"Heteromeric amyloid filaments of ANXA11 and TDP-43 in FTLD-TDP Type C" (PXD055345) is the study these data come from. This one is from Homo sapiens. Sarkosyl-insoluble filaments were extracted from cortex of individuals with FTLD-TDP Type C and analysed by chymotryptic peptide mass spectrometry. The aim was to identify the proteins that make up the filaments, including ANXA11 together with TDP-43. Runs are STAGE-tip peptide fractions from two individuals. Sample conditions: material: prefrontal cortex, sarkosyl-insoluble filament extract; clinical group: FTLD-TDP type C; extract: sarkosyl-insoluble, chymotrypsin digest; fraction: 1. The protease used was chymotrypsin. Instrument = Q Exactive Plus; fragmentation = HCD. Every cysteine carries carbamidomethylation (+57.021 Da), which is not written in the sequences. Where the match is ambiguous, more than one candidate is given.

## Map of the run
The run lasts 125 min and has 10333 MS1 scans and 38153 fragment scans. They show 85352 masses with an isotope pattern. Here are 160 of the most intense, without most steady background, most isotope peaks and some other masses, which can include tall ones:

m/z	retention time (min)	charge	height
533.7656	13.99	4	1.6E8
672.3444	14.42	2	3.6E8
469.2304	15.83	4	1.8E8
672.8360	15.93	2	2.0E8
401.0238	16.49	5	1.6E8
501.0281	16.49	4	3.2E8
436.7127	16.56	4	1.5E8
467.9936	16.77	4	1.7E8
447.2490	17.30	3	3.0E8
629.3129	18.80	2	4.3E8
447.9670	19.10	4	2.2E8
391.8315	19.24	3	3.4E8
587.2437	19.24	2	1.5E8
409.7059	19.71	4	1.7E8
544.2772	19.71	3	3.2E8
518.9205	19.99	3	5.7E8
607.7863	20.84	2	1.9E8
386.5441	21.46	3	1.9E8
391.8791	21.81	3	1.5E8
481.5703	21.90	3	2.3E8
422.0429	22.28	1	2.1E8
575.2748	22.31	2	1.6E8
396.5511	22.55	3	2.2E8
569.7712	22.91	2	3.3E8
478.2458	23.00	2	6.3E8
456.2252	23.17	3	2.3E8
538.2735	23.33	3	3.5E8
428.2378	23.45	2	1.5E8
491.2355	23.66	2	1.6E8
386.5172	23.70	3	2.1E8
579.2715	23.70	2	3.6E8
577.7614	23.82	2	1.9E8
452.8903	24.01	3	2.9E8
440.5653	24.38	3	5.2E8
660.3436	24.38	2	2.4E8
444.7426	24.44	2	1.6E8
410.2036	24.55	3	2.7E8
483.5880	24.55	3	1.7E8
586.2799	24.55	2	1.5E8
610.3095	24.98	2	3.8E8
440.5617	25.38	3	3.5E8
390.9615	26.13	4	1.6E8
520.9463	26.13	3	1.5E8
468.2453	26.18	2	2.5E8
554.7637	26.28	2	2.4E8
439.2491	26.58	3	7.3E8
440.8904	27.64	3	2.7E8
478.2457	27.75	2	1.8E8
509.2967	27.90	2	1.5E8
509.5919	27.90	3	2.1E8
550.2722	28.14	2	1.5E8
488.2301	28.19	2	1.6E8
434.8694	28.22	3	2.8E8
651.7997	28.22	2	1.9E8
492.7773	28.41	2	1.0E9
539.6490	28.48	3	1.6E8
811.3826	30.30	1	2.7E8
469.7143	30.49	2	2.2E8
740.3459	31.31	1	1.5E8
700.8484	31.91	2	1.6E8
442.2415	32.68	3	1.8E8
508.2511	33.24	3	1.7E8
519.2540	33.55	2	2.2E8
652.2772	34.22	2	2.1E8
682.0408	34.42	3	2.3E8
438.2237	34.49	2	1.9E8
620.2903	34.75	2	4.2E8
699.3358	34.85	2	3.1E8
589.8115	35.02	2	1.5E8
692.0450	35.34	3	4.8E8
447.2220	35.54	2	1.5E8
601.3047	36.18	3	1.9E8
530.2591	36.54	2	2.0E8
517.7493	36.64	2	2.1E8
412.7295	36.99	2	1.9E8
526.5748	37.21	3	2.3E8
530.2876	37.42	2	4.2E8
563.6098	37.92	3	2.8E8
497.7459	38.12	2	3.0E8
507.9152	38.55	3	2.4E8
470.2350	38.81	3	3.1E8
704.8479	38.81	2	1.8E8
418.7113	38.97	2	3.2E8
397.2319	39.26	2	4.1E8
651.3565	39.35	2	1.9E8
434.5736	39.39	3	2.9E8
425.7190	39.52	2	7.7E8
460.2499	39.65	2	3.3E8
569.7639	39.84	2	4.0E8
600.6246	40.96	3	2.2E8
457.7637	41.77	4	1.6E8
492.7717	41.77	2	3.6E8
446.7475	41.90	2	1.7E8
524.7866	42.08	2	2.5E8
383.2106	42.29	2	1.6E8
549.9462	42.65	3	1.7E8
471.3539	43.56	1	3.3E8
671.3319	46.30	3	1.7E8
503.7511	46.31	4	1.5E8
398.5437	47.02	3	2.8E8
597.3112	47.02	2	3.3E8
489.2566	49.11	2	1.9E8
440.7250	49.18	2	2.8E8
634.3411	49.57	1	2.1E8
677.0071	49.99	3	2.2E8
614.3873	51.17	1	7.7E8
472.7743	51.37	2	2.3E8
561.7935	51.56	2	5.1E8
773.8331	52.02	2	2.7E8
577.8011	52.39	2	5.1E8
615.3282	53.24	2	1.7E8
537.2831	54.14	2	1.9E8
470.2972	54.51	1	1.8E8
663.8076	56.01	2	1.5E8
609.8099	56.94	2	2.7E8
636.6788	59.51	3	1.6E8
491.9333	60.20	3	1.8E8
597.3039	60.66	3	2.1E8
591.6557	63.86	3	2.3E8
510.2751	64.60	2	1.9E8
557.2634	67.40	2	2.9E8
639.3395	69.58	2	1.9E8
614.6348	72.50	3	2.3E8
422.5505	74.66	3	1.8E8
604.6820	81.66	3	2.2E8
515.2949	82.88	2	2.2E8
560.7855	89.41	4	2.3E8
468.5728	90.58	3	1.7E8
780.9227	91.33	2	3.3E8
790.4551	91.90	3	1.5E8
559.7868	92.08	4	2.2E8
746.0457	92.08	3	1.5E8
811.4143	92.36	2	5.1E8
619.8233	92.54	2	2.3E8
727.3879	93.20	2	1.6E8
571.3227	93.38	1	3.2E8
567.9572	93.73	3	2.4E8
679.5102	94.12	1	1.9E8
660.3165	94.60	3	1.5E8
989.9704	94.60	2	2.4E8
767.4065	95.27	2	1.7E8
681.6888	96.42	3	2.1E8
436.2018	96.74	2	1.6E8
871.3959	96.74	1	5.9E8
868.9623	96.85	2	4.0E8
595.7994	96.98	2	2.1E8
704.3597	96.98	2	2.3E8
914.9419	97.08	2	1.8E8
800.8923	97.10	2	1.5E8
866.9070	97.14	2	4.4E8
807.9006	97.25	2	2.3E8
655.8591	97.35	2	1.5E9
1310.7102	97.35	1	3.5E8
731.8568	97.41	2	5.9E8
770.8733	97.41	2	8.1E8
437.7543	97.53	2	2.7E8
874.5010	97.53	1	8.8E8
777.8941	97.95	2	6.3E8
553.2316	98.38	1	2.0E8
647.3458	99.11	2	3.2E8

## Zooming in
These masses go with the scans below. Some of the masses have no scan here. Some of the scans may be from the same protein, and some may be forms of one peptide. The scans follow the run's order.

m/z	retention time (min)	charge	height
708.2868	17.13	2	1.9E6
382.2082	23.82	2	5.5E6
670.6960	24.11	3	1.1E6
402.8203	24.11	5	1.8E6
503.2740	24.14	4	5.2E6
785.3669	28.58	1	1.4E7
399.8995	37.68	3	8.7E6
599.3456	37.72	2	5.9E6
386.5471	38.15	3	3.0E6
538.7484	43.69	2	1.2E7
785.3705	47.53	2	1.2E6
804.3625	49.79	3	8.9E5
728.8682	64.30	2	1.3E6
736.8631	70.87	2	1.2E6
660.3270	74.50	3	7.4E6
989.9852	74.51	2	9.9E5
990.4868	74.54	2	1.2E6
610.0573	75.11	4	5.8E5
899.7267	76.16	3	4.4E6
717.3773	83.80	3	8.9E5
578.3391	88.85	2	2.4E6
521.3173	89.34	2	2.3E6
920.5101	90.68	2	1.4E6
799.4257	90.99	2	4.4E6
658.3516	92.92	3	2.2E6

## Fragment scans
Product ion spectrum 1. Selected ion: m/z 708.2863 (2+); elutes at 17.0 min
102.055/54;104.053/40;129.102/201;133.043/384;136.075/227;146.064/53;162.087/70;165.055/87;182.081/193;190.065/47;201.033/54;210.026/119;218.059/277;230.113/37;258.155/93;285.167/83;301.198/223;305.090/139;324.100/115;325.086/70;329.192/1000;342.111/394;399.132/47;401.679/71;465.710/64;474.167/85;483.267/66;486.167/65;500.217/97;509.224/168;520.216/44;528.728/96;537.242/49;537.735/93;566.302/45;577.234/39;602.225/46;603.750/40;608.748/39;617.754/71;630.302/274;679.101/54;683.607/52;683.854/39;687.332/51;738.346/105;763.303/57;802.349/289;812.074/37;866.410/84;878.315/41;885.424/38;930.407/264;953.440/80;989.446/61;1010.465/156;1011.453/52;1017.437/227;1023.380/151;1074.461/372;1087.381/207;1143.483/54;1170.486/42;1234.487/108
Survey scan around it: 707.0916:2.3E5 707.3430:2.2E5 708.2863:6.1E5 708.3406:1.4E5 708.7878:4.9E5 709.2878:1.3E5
Labelled peaks:
182.08	y1+ +Y
342.11	y2+ +C
399.13	y3+ +G
486.17	y4+ +S
1087.38	y10+
258.16	b2+ +RT
329.19	b3+ +A
483.27	b5+ +PG
630.30	b6+ +M(ox)
802.35	b8+ +GD
401.68	b8++
930.41	b9+ +Q
465.71	b9++
1017.44	b10+ +S
509.22	b10++
1074.46	b11+ +G
537.74	b11++
1234.49	b12+ +C
617.75	b12++
324.10	y2-H2O+
1023.38	y10-CH4SO+
566.30	b6-CH4SO+
866.41	b9-CH4SO+
953.44	b10-CH4SO+
500.22	b10-H2O++
1010.47	b11-CH4SO+
528.73	b11-H2O++
1170.49	b12-CH4SO+
608.75	b12-H2O++
301.20	a3+
989.45	a10+
190.07	internal GC-CO
218.06	internal GC
305.09	internal SGC
474.17	internal PGM(ox)GD
602.23	internal PGM(ox)GDQ
104.05	imm M
133.04	imm C(cam)
136.08	imm Y
Best match: RTAPGM(ox)GDQSGCY [very strong]

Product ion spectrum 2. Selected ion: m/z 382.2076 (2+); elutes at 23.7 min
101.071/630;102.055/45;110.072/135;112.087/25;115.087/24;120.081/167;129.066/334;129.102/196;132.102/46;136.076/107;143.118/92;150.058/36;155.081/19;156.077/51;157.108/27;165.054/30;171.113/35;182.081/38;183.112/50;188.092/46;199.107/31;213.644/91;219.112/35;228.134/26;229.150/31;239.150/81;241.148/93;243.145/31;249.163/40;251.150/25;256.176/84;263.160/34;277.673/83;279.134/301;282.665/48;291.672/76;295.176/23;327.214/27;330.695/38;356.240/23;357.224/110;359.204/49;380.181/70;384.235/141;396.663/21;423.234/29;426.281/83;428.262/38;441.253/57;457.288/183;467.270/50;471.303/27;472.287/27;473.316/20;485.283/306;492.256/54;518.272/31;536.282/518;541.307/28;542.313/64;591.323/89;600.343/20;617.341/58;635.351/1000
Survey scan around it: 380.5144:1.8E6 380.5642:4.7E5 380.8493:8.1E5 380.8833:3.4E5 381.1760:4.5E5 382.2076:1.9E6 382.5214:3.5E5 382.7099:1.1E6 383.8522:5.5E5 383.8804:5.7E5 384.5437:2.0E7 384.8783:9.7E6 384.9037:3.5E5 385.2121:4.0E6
Labelled peaks:
182.08	y1+ +Y
279.13	y2+ +P
380.18	y3+ +T
536.28	y4+ +R
635.35	y5+ +V
129.07	b2+ +GA
228.13	b3+ +V
384.24	b4+ +R
485.28	b5+ +T
243.15	b5++
291.67	b6++ +P
518.27	y4-H2O+
617.34	y5-H2O+
467.27	b5-H2O+
282.67	b6-H2O++
101.07	a2+
356.24	a4+
457.29	a5+
143.12	internal AV-CO
171.11	internal AV
199.11	internal TP
256.18	internal VR
327.21	internal AVR
357.22	internal VRT
428.26	internal AVRT
112.09	imm R-NH3
136.08	imm Y
Best match: GAVRTPY [very strong]

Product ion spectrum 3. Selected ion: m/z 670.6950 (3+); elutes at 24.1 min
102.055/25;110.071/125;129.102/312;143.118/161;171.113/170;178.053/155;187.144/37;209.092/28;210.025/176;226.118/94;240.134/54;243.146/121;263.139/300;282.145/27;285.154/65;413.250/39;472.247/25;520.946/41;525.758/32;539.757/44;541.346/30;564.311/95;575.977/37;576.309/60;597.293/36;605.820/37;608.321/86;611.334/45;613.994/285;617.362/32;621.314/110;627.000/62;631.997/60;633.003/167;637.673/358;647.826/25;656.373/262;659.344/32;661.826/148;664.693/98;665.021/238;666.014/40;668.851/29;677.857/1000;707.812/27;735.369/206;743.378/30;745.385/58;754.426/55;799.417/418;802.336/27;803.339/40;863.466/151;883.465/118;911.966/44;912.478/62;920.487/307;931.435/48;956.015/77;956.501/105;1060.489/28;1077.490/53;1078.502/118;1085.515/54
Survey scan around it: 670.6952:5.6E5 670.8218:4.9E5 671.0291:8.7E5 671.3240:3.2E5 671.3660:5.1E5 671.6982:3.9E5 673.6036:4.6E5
Labelled peaks:
617.36	y5+
754.43	y6+ +H
883.47	y7+ +E
1085.52	y9+ +SD
621.31	y10++ +R
677.86	y11++ +L
735.37	y12++ +D
799.42	y13++ +K
863.47	y14++ +K
575.98	y14+++
920.49	y15++ +N
613.99	y15+++
956.02	y16++ +A
637.67	y16+++
171.11	b2+ +VA
285.15	b3+ +N
413.25	b4+ +K
541.35	b5+ +K
656.37	b6+ +D
564.31	b10++
668.85	y11-H2O++
911.97	y15-NH3++
143.12	a2+
664.69	parent-H2O+++
665.02	parent-NH3+++
243.15	internal NK
102.06	imm E
110.07	imm H
576.31	y14+++ iso1
Best match: VANKKDLRSDEHVRTEL [very strong]

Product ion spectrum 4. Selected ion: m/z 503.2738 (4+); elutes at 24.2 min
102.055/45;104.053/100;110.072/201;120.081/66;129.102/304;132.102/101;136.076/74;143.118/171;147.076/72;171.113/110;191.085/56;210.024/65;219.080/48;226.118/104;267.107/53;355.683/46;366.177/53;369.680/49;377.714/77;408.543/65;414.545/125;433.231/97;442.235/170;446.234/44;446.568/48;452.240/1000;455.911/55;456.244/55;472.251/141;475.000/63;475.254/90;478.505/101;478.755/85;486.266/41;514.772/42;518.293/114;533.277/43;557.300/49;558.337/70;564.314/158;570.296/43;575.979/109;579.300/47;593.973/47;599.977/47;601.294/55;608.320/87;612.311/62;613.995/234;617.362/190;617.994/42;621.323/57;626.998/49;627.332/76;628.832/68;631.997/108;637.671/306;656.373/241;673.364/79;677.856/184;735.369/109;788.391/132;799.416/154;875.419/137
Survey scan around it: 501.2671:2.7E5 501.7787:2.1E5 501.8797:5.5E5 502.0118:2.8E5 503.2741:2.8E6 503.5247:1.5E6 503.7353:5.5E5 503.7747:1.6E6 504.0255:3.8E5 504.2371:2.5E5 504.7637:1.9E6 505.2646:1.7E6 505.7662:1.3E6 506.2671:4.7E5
The same neutral mass as scan 3, at another charge and at about the same time. Recurring here: that scan's b10++, y5+, y11++, y12++, y13++, y14+++, y15+++ and y16+++.
Labelled peaks:
132.10	y1+ +L
518.29	y4+ +RTE
617.36	y5+ +V
377.71	y6++ +H
442.24	y7++ +E
414.55	y10+++ +RSD
677.86	y11++ +L
452.24	y11+++
735.37	y12++ +D
799.42	y13++ +K
533.28	y13+++
575.98	y14+++ +K
614.00	y15+++ +N
637.67	y16+++ +A
478.51	y16++++
171.11	b2+ +VA
656.37	b6+
564.31	b10++
628.83	b11++ +E
627.00	b16+++
433.23	y7-H2O++
612.31	y10-H2O++
143.12	a2+
267.11	internal EH
366.18	internal EHV
472.25	internal DLRS
486.27	internal NKKD
102.06	imm E
110.07	imm H
478.76	y16++++ iso1
627.33	b16+++ iso1
Best match: VANKKDLRSDEHVRTEL [very strong]

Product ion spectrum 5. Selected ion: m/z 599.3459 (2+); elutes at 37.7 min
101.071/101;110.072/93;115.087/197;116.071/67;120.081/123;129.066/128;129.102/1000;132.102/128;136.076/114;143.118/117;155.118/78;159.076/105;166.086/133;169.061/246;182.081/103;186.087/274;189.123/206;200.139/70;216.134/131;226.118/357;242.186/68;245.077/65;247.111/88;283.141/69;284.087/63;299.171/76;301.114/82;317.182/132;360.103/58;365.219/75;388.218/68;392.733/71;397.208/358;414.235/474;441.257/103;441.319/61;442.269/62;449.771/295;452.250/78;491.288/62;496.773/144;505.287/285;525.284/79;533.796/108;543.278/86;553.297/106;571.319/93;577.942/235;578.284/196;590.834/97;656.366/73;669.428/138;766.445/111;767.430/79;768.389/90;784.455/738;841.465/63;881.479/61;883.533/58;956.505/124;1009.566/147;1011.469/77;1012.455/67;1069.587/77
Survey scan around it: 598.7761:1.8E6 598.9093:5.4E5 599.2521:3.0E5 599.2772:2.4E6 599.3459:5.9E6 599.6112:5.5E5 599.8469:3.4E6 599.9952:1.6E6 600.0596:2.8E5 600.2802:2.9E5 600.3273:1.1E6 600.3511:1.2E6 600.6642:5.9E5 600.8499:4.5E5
Labelled peaks:
132.10	y1+ +L
189.12	y2+ +G
317.18	y3+ +Q
414.24	y4+ +P
956.51	y9+
1069.59	y10+ +L
242.19	b2+ +KL
441.32	b4+ +AK
669.43	b6+ +EV
784.46	b7+ +D
392.73	b7++
441.26	b8++ +P
1009.57	b9+ +Q
505.29	b9++
533.80	b10++ +G
299.17	y3-H2O+
397.21	y4-NH3+
766.45	b7-H2O+
767.43	b7-NH3+
496.77	b9-NH3++
525.28	b10-NH3++
590.83	parent-NH3++
283.14	internal PQG
442.27	internal LAKE
101.07	imm Q
Best match: KLAKEVDPQGL [very strong]
Apparently also in the isolation window: GQDEDVTSKAF, 2+, precursor 598.78. Ions: y1+ 166.09, b2+ 186.09, b3+ 301.11, y3+ 365.22, y4+ 452.25, y5+ 553.30, y9+ 1011.47

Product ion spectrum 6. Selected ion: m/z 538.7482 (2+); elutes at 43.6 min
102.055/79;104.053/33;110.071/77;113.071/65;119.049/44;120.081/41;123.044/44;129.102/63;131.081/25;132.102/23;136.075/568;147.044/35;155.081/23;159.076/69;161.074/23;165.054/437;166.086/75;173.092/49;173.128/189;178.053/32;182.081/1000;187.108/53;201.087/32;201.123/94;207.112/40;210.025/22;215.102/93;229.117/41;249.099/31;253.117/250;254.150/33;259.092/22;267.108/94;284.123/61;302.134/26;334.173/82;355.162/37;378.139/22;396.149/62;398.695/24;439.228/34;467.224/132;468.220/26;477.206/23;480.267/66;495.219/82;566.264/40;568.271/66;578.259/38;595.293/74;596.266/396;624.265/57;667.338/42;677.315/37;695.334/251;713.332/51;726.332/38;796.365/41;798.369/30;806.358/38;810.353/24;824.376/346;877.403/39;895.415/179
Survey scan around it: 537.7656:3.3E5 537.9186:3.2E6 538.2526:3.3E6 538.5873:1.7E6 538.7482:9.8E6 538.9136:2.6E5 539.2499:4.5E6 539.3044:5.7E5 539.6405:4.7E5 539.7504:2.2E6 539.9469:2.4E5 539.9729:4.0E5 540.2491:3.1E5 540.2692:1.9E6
Labelled peaks:
182.08	y1+ +Y
253.12	y2+ +A
201.12	b2+ +SI
467.22	b4+ +EH
596.27	b5+ +E
695.33	b6+ +V
824.38	b7+ +E
895.42	b8+ +A
578.26	b5-H2O+
806.36	b7-H2O+
877.40	b8-H2O+
173.13	a2+
439.23	a4+
568.27	a5+
667.34	a6+
173.09	internal EA-CO
201.09	internal EA
229.12	internal EV
249.10	internal EH-H2O
267.11	internal EH
378.14	internal EHE-H2O
396.15	internal EHE
495.22	internal EHEV
102.06	imm E
110.07	imm H
136.08	imm Y
Best match: SIEHEVEAY [very strong]

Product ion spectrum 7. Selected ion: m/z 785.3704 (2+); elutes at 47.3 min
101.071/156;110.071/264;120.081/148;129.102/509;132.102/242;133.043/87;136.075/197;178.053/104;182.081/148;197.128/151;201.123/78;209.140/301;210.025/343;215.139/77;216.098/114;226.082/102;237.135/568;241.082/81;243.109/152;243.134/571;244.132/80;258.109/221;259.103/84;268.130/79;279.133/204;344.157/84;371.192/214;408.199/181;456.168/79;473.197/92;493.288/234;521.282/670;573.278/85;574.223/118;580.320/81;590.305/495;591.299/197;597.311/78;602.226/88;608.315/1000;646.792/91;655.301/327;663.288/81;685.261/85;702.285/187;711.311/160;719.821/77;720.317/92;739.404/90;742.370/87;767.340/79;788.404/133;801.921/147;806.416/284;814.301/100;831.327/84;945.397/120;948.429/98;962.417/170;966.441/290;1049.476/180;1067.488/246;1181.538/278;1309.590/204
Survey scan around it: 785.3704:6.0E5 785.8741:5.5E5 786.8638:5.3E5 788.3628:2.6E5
Labelled peaks:
132.10	y1+ +L
962.42	y8+
237.14	b2+ +HV
408.20	b4+ +GN
521.28	b5+ +I
608.32	b6+ +S
806.42	b8+ +PT
966.44	b9+ +C
1067.49	b10+ +T
1181.54	b11+ +N
1309.59	b12+ +Q
655.30	b12++
719.82	b13++ +E
243.13	y2-H2O+
371.19	y3-H2O+
945.40	y8-NH3+
590.31	b6-H2O+
788.40	b8-H2O+
948.43	b9-H2O+
646.79	b12-NH3++
711.31	b13-NH3++
209.14	a2+
493.29	a5+
580.32	a6+
201.12	internal IS
216.10	internal TN
243.11	internal NQ
258.11	internal QE
344.16	internal TNQ
473.20	internal TNQE
702.29	internal PTCTNQ
101.07	imm Q
110.07	imm H
133.04	imm C(cam)
720.32	b13++ iso1
Best match: HVGNISPTCTNQEL [very strong]

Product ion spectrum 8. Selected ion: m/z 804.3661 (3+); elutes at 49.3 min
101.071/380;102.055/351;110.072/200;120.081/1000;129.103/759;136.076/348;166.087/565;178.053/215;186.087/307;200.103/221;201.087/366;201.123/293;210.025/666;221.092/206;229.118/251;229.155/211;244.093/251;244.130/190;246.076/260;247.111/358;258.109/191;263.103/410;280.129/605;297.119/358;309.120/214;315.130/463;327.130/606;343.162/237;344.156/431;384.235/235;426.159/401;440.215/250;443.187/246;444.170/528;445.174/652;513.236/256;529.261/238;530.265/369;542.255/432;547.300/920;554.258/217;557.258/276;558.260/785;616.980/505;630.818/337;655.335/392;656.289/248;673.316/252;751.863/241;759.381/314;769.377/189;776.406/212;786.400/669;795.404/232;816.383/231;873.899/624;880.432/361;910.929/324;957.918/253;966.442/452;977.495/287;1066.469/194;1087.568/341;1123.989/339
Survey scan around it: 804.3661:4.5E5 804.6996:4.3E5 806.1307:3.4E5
Labelled peaks:
166.09	y1+ +F
280.13	y2+ +N
384.24	b4+
547.30	b5+ +Y
759.38	b7+ +PD
751.86	b14++
816.38	b15++ +E
873.90	b16++ +N(deam)
966.44	b18++ +GQ
1066.47	b20++ +AE
263.10	y2-NH3+
530.27	b5-NH3+
957.92	b18-NH3++
297.12	internal AEN-H2O
315.13	internal AEN
443.19	internal QAEN
101.07	imm Q
102.06	imm E
120.08	imm F
136.08	imm Y
Best match: RAGVYPDKSVAENDEN(deam)GQAENF [strong]

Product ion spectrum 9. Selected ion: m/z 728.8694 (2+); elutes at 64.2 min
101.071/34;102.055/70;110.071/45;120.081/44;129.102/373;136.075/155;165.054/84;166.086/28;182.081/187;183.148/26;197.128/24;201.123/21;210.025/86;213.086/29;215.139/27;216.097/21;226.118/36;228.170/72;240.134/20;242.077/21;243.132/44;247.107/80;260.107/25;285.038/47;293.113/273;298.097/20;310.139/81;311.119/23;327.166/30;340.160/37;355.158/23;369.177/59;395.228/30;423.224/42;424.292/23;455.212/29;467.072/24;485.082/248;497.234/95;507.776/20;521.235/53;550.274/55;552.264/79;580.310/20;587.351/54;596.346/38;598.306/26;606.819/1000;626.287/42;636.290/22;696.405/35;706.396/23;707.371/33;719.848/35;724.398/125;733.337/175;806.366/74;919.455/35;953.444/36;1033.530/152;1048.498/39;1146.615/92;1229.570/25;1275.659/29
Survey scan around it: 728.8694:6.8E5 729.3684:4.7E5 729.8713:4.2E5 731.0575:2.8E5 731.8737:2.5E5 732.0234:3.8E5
Labelled peaks:
182.08	y1+ +Y
311.12	y2+ +E
636.29	y5+ +PDI
733.34	y6+ +P
1229.57	y11+
228.17	b2+ +KV
424.29	b4+ +PV
596.35	b6+ +GD
724.40	b7+ +Q
1033.53	b10+ +PPD
1146.62	b11+ +I
1275.66	b12+ +E
293.11	y2-H2O+
706.40	b7-H2O+
707.37	b7-NH3+
696.41	a7+
310.14	internal PPD
369.18	internal PVGD
423.22	internal PPDI
455.21	internal PDIE
497.23	internal PVGDQ
552.26	internal PPDIE
101.07	imm Q
102.06	imm E
136.08	imm Y
Best match: KVPVGDQPPDIEY [very strong]

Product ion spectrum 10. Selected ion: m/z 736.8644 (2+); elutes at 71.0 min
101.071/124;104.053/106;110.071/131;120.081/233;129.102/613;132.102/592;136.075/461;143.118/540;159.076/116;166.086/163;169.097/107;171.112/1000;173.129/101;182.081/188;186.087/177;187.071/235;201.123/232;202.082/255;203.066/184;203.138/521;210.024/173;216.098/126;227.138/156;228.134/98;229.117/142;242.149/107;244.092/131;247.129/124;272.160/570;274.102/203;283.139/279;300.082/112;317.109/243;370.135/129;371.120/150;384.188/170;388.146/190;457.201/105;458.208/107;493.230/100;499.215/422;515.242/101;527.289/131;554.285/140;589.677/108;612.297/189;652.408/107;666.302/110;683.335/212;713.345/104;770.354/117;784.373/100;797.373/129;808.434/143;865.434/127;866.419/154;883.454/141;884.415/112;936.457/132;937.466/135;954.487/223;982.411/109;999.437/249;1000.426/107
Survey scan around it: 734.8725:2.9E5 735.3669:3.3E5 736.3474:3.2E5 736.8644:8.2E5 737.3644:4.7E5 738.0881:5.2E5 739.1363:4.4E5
Labelled peaks:
132.10	y1+ +L
203.14	y2+ +A
171.11	b2+ +AV
272.16	b3+ +T
883.45	b9+
954.49	b10+ +A
865.43	b9-H2O+
866.42	b9-NH3+
937.47	b10-NH3+
143.12	a2+
274.10	internal SDA
283.14	internal PAN
317.11	internal NSD
384.19	internal TPAN
388.15	internal ANSD
499.22	internal PANTD
612.30	internal PANTDL
Best match: AVTPANTDLANSDAL [very strong]

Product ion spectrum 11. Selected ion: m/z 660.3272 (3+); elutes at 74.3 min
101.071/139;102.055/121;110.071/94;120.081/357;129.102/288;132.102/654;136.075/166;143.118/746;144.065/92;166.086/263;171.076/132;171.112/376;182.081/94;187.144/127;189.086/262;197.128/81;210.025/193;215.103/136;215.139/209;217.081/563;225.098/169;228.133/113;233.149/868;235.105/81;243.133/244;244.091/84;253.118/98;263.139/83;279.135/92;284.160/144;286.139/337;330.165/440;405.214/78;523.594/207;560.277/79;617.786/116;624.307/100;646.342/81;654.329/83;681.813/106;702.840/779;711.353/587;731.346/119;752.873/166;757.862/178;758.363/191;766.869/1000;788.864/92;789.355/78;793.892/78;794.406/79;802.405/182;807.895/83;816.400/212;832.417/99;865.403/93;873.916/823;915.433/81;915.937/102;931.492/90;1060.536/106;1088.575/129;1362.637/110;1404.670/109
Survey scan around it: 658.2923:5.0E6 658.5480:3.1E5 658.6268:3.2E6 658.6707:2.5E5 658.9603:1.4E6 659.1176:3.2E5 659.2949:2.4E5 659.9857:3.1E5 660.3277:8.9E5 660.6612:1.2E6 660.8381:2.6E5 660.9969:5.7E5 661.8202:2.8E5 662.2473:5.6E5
Labelled peaks:
132.10	y1+ +L
233.15	y2+ +T
171.11	b2+ +AV
286.14	b3+ +D
1088.58	b9+
1404.67	b13+
702.84	b13++
766.87	b14++ +Q
816.40	b15++ +V
873.92	b16++ +D
215.14	y2-H2O+
330.17	y3-H2O+
757.86	b14-H2O++
758.36	b14-NH3++
807.90	b15-NH3++
865.40	b16-NH3++
915.43	b17-H2O++
143.12	a2+
654.33	parent-H2O+++
189.09	internal DT-CO
215.10	internal VD
217.08	internal DT
228.13	internal QV
243.13	internal IE
244.09	internal DQ
405.21	internal FEK
101.07	imm Q
102.06	imm E
120.08	imm F
915.94	b17-H2O++ iso1
Best match: AVDFEKRIEGSGDQVDTL [strong]

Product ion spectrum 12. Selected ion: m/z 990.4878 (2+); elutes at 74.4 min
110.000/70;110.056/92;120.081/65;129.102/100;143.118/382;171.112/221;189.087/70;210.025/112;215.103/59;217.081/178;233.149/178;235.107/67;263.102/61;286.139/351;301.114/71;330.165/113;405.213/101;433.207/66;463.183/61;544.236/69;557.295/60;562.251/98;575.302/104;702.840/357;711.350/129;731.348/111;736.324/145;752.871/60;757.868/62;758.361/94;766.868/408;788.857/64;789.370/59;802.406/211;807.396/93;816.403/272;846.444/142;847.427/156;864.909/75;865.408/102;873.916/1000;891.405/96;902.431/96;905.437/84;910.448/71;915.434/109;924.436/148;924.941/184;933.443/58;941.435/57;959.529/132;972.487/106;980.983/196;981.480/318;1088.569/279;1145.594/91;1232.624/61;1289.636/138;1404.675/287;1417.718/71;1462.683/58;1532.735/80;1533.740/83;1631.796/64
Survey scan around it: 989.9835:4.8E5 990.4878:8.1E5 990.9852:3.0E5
Labelled peaks:
233.15	y2+ +TL
575.30	y5+ +QVD
891.41	y9+
1417.72	y13+
847.43	y15++ +FE
171.11	b2+ +AV
286.14	b3+ +D
433.21	b4+ +F
562.25	b5+ +E
846.44	b7+ +KR
959.53	b8+ +I
1088.57	b9+ +E
1145.59	b10+ +G
1232.62	b11+ +S
1289.64	b12+ +G
1404.68	b13+ +D
702.84	b13++
1532.74	b14+ +Q
766.87	b14++
1631.80	b15+ +V
816.40	b15++
873.92	b16++ +D
924.44	b17++ +T
330.17	y3-H2O+
557.30	y5-H2O+
544.24	b5-H2O+
757.87	b14-H2O++
758.36	b14-NH3++
807.40	b15-H2O++
864.91	b16-H2O++
865.41	b16-NH3++
915.43	b17-H2O++
143.12	a2+
405.21	a4+
980.98	parent-H2O++
981.48	parent-NH3++
189.09	internal DT-CO
215.10	internal VD
217.08	internal DT
235.11	internal DF-CO
263.10	internal DF
301.11	internal GDQ
120.08	imm F
924.94	b17++ iso1
1533.74	b14+ iso1
Best match: AVDFEKRIEGSGDQVDTL as its M+1 isotope [very strong]

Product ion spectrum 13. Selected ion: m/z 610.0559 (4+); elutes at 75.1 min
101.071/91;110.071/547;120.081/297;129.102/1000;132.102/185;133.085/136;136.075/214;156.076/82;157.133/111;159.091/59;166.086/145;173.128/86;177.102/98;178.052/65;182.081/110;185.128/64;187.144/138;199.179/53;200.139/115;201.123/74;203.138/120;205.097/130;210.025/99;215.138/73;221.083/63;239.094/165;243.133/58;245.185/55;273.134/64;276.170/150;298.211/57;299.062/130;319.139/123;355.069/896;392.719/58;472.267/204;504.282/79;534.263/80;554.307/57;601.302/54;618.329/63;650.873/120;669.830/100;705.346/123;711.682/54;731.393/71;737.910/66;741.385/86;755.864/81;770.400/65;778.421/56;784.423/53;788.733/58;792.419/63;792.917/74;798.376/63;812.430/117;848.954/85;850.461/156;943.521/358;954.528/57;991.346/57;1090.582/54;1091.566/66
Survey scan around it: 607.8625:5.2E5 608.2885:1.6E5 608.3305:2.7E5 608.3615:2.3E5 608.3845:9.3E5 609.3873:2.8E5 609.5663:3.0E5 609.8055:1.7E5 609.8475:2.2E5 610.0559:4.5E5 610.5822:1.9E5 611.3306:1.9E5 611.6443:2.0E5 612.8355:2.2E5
Labelled peaks:
182.08	y1+ +Y
319.14	y2+ +H
669.83	y11++
705.35	y12++ +A
755.86	y13++ +T
711.68	y18+++
205.10	b2+ +GF
554.31	b5+ +VHI
798.38	b7+ +ED
177.10	a2+
276.17	a3+
110.07	imm H
120.08	imm F
136.08	imm Y
Best match: GFVHIEDKTAAEDAIRNLHHY as its M+1 isotope [strong]

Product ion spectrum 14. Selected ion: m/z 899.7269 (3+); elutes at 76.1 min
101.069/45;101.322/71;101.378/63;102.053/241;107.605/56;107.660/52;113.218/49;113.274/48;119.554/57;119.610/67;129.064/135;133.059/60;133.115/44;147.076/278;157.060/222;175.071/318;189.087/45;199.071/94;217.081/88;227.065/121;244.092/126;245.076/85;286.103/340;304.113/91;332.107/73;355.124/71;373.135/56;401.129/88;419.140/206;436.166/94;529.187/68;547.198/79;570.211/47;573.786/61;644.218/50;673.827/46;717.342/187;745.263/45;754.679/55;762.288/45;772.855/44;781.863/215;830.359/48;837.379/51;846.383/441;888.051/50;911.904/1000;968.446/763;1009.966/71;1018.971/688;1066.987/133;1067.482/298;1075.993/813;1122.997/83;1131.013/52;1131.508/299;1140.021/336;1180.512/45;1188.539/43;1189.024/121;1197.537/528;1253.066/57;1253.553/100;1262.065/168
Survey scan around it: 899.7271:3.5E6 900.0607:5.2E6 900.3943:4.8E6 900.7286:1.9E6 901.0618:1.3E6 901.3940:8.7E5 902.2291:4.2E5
Labelled peaks:
573.79	y9++
673.83	y11++ +AE
717.34	y12++ +S
781.86	y13++ +E
846.38	y14++ +E
911.90	y15++ +M
968.45	y16++ +L
1018.97	y17++ +T
1075.99	y18++ +N
1140.02	y19++ +Q
1197.54	y20++ +D
1262.07	y21++ +E
175.07	b2+ +SS
304.11	b3+ +E
419.14	b4+ +D
547.20	b5+ +Q
762.29	b7+ +NT
772.86	y13-H2O++
837.38	y14-H2O++
1009.97	y17-H2O++
1066.99	y18-H2O++
1067.48	y18-NH3++
1131.01	y19-H2O++
1131.51	y19-NH3++
1188.54	y20-H2O++
1189.02	y20-NH3++
157.06	b2-H2O+
286.10	b3-H2O+
401.13	b4-H2O+
529.19	b5-H2O+
644.22	b6-NH3+
745.26	b7-NH3+
147.08	a2+
189.09	internal SE-CO
199.07	internal SE-H2O
217.08	internal SE
227.07	internal ED-H2O
244.09	internal DQ
245.08	internal ED
332.11	internal SED
355.12	internal EDQ-H2O
373.14	internal EDQ
101.07	imm Q
102.05	imm E
Best match: SSEDQNTLMEESAEQAQRRDEML [very strong]

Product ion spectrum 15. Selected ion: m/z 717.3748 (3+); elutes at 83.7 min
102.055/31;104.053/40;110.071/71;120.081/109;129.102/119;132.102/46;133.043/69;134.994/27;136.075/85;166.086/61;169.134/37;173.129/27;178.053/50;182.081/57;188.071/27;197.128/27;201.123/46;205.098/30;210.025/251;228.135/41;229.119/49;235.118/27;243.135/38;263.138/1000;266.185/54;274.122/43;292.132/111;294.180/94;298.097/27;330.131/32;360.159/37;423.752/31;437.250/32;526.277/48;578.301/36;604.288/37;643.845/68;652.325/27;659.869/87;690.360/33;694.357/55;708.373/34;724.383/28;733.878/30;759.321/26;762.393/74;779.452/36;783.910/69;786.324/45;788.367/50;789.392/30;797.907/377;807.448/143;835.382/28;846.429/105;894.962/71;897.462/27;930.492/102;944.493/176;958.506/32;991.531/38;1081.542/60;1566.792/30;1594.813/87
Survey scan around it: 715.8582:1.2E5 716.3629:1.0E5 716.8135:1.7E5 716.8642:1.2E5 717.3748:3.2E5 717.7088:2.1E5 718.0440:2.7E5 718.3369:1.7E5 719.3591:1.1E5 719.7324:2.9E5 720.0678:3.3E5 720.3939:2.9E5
Labelled peaks:
166.09	y1+ +F
263.14	y2+ +P
526.28	b6+
694.36	b8+ +PA
807.45	b9+ +I
991.53	b11+ +PS
690.36	b15++
733.88	b16++ +S
762.39	b17++ +G
1594.81	b18+ +A
797.91	b18++
846.43	b19++ +P
894.96	b20++ +P
944.49	b21++ +V
789.39	b18-NH3++
779.45	a9+
169.13	internal PV-CO
197.13	internal PV
235.12	internal PH
294.18	internal PPV
110.07	imm H
120.08	imm F
Best match: SGRGPAPAIPSPGPHSGAPPVPF [very strong]

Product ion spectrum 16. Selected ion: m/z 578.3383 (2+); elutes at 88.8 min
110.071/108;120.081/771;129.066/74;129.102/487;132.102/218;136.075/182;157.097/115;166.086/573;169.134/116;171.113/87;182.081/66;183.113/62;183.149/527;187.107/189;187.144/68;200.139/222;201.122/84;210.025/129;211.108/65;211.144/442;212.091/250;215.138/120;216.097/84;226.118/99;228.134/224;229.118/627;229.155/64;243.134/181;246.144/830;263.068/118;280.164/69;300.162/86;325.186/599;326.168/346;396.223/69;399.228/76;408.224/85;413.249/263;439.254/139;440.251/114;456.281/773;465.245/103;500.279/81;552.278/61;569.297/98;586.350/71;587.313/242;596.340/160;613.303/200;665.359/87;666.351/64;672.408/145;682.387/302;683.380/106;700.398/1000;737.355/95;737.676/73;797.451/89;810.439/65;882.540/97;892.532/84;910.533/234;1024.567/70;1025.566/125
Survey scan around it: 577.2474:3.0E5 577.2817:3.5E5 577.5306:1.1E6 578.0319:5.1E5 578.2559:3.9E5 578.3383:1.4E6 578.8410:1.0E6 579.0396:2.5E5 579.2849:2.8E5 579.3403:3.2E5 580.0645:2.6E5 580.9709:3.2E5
Labelled peaks:
132.10	y1+ +L
246.14	y2+ +N
456.28	y4+ +PI
300.16	b3+ +NKG
413.25	b4+ +I
500.28	b5+ +S
587.31	b6+ +S
700.40	b7+ +I
797.45	b8+ +P
399.23	b8++
910.53	b9+ +I
1024.57	b10+ +N
228.13	y2-H2O+
229.12	y2-NH3+
439.25	y4-NH3+
226.12	b2-NH3+
396.22	b4-NH3+
569.30	b6-H2O+
682.39	b7-H2O+
892.53	b9-H2O+
882.54	a9+
171.11	internal GI
183.11	internal IS-H2O
183.15	internal IP-CO
201.12	internal IS
211.14	internal IP
325.19	internal PIN
Best match: NKGISSIPINL [very strong]

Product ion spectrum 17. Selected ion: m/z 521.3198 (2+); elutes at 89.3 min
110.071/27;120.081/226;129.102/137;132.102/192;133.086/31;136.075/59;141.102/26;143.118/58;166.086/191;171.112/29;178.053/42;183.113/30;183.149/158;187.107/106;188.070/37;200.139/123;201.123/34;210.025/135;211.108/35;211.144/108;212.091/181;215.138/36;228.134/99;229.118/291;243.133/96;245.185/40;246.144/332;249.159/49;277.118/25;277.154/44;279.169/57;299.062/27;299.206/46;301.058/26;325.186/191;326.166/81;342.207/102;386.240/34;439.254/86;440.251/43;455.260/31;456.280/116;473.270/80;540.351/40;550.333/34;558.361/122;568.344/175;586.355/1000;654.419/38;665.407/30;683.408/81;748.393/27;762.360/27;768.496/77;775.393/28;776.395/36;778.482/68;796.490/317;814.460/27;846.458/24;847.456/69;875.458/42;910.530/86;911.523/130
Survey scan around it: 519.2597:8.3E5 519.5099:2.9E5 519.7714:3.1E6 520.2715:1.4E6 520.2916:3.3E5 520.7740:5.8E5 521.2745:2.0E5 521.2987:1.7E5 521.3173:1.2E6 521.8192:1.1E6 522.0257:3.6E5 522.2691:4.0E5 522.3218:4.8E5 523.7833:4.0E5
Compared with scan 16, the neutral mass is about 114.04 Da lighter. Recurring here: scan 16's y1+, y2+ and y4+. Shifted by that mass: scan 16's b4+ to 299.21 (b3+ here), b5+ to 386.24 (b4+ here), b6+ to 473.27 (b5+ here), b7+ to 586.36 (b6+ here), b8+ to 683.41 (b7+ here).
Labelled peaks:
132.10	y1+ +L
246.14	y2+ +N
456.28	y4+ +PI
299.21	b3+ +KGI
386.24	b4+ +S
473.27	b5+ +S
586.36	b6+ +I
683.41	b7+ +P
342.21	b7++
796.49	b8+ +I
910.53	b9+ +N
229.12	y2-NH3+
439.25	y4-NH3+
455.26	b5-H2O+
228.13	b5-H2O++
568.34	b6-H2O+
778.48	b8-H2O+
558.36	a6+
768.50	a8+
143.12	internal GI-CO
171.11	internal GI
183.11	internal IS-H2O
183.15	internal IP-CO
201.12	internal IS
211.14	internal IP
325.19	internal PIN
Best match: KGISSIPINL [very strong]

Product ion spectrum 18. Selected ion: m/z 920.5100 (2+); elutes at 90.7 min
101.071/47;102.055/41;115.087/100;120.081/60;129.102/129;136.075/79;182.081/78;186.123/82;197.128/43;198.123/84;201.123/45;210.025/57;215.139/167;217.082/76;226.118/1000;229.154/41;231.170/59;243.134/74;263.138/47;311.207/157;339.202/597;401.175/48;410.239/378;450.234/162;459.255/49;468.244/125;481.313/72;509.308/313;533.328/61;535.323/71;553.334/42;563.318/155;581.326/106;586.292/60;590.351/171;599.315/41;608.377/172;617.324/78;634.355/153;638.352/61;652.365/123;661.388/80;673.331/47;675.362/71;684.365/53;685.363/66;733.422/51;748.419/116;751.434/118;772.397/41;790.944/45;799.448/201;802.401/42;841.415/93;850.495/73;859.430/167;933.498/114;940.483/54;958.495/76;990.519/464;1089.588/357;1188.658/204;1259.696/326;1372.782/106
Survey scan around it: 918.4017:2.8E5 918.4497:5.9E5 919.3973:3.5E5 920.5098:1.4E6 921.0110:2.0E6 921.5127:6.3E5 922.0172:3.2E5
Labelled peaks:
231.17	y2+ +VL
533.33	y5+ +KSS
590.35	y6+ +G
661.39	y7+ +A
748.42	y8+ +S
933.50	y10+ +GQ
990.52	y11+ +G
1089.59	y12+ +V
1188.66	y13+ +V
1259.70	y14+ +A
1372.78	y15+ +I
799.45	y17++ +PQ
243.13	b2+ +EL
468.24	b4+ +PQ
581.33	b5+ +I
652.37	b6+ +A
751.43	b7+ +V
850.50	b8+ +V
450.23	b4-H2O+
563.32	b5-H2O+
634.36	b6-H2O+
733.42	b7-H2O+
102.06	a1+
215.14	a2+
553.33	a5+
186.12	internal GK
198.12	internal PQ-CO
226.12	internal PQ
339.20	internal LPQ
410.24	internal PQIA
509.31	internal PQIAV
608.38	internal PQIAVV
101.07	imm Q
Best match: ELPQIAVVGGQSAGKSSVL [very strong]

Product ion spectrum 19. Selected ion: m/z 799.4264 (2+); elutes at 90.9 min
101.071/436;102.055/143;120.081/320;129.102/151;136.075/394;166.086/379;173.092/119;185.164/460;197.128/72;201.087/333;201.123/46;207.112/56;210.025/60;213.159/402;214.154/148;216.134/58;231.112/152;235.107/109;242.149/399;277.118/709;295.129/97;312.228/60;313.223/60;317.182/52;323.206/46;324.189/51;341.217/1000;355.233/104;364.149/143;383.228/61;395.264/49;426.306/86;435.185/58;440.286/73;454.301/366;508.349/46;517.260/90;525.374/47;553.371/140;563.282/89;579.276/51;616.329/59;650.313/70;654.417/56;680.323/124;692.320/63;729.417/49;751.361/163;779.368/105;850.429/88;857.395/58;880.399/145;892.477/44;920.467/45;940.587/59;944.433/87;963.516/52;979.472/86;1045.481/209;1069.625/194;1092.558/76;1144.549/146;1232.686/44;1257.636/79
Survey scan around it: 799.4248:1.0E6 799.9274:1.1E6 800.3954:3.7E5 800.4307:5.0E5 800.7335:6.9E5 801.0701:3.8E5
Labelled peaks:
166.09	y1+ +F
295.13	y2+ +E
857.40	y7+
944.43	y8+ +S
1045.48	y9+ +T
1144.55	y10+ +V
1257.64	y11+ +L
213.16	b2+ +VL
341.22	b3+ +Q
454.30	b4+ +L
553.37	b5+ +V
654.42	b6+ +T
940.59	b9+ +SKA
1069.63	b10+ +E
1232.69	b11+ +Y
277.12	y2-H2O+
323.21	b3-H2O+
324.19	b3-NH3+
185.16	a2+
313.22	a3+
426.31	a4+
525.37	a5+
173.09	internal AE-CO
201.09	internal AE
201.12	internal VT
207.11	internal YA-CO
214.15	internal LQ-CO
216.13	internal SK
235.11	internal YA
242.15	internal LQ
317.18	internal TSK
355.23	internal LQL
364.15	internal AEY
435.19	internal AEYA
101.07	imm Q
102.06	imm E
120.08	imm F
136.08	imm Y
Best match: VLQLVTSKAEYAEF [very strong]

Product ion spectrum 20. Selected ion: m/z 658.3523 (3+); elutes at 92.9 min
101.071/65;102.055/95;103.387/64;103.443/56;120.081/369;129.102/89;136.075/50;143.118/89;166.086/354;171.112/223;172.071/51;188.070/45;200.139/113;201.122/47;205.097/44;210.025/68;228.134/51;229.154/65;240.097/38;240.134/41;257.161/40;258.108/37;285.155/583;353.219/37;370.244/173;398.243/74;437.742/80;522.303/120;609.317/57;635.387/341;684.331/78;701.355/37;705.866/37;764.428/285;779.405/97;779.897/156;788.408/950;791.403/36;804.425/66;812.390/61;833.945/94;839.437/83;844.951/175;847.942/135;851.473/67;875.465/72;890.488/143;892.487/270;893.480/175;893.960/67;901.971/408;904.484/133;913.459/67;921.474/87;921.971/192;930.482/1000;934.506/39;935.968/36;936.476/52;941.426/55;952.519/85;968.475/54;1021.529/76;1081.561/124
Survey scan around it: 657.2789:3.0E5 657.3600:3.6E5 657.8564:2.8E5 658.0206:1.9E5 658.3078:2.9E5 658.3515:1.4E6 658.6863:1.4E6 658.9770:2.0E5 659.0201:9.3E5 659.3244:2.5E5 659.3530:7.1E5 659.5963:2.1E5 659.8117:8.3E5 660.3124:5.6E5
Labelled peaks:
166.09	y1+ +F
522.30	y4+ +RSL
635.39	y5+ +I
764.43	y6+ +E
892.49	y7+ +Q
1021.53	y8+ +E
788.41	y13++
844.95	y14++ +L
901.97	y15++ +N
930.48	y16++ +G
171.11	b2+ +IG
285.16	b3+ +N
398.24	b4+ +L
851.47	b8+
952.52	b9+ +T
1081.56	b10+ +E
804.43	b14++
847.94	b15++ +S
904.48	b16++ +L
875.47	y7-NH3+
437.74	y7-H2O++
779.41	y13-H2O++
779.90	y13-NH3++
921.47	y16-H2O++
921.97	y16-NH3++
934.51	b9-H2O+
839.44	b15-NH3++
143.12	a2+
257.16	a3+
370.24	a4+
172.07	internal GN
200.14	internal NL-CO
201.12	internal SL
228.13	internal NL
240.10	internal EQ-H2O
258.11	internal EQ
684.33	internal PREATE
101.07	imm Q
102.06	imm E
120.08	imm F
Best match: IGNLPREATEQEIRSLF [very strong]

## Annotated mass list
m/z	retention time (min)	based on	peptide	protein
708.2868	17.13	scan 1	RTAPGM(ox)GDQSGCY	RBM4B (or a close relative)
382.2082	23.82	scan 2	GAVRTPY	RBM4B (or a close relative)
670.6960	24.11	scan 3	VANKKDLRSDEHVRTEL	RHOB
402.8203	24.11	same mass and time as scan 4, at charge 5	VANKKDLRSDEHVRTEL	RHOB
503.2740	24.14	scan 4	VANKKDLRSDEHVRTEL	RHOB
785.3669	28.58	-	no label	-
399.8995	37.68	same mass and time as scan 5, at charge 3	KLAKEVDPQGL	DNM3 (or a close relative)
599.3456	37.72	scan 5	KLAKEVDPQGL	DNM3 (or a close relative)
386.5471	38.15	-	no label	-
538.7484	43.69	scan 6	SIEHEVEAY	DNM3
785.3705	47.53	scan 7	HVGNISPTCTNQEL	RBM4B
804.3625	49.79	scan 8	RAGVYPDKSVAENDEN(deam)GQAENF	DNM3
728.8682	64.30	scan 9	KVPVGDQPPDIEY	DNM3 (or a close relative)
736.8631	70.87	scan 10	AVTPANTDLANSDAL	DNM3
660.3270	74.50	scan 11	AVDFEKRIEGSGDQVDTL	DNM3
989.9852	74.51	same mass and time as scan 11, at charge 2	AVDFEKRIEGSGDQVDTL	DNM3
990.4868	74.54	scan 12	AVDFEKRIEGSGDQVDTL as its M+1 isotope	DNM3
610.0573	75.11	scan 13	GFVHIEDKTAAEDAIRNLHHY as its M+1 isotope	RBM4B (or a close relative)
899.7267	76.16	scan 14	SSEDQNTLMEESAEQAQRRDEML	DNM3
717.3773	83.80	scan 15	SGRGPAPAIPSPGPHSGAPPVPF	DNM3
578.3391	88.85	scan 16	NKGISSIPINL	DNM3
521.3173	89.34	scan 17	KGISSIPINL	DNM3
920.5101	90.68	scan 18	ELPQIAVVGGQSAGKSSVL	DNM3
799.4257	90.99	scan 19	VLQLVTSKAEYAEF	DNM3
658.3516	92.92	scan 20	IGNLPREATEQEIRSLF	RBM4B (or a close relative)

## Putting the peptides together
- Scans 1, 2, 7, 13 and 20: 5 peptides of RNA-binding protein 4B (RBM4B, Q9BQ04). These scans cover residues 6-22, 38-58, 81-94, 151-163 and 195-201 of its 359 residues. 4 of the peptides could also come from a close relative.
- Scans 5, 6, 8, 9, 10, 11, 12, 14, 15, 16, 17, 18 and 19: 12 peptides of Dynamin-3 (DNM3, Q9UQ16). These scans cover residues 30-48, 70-83, 112-122, 142-154, 173-198, 306-314, 337-354, 628-649, 707-729 and 791-813 of its 869 residues. 2 of the peptides could also come from a close relative.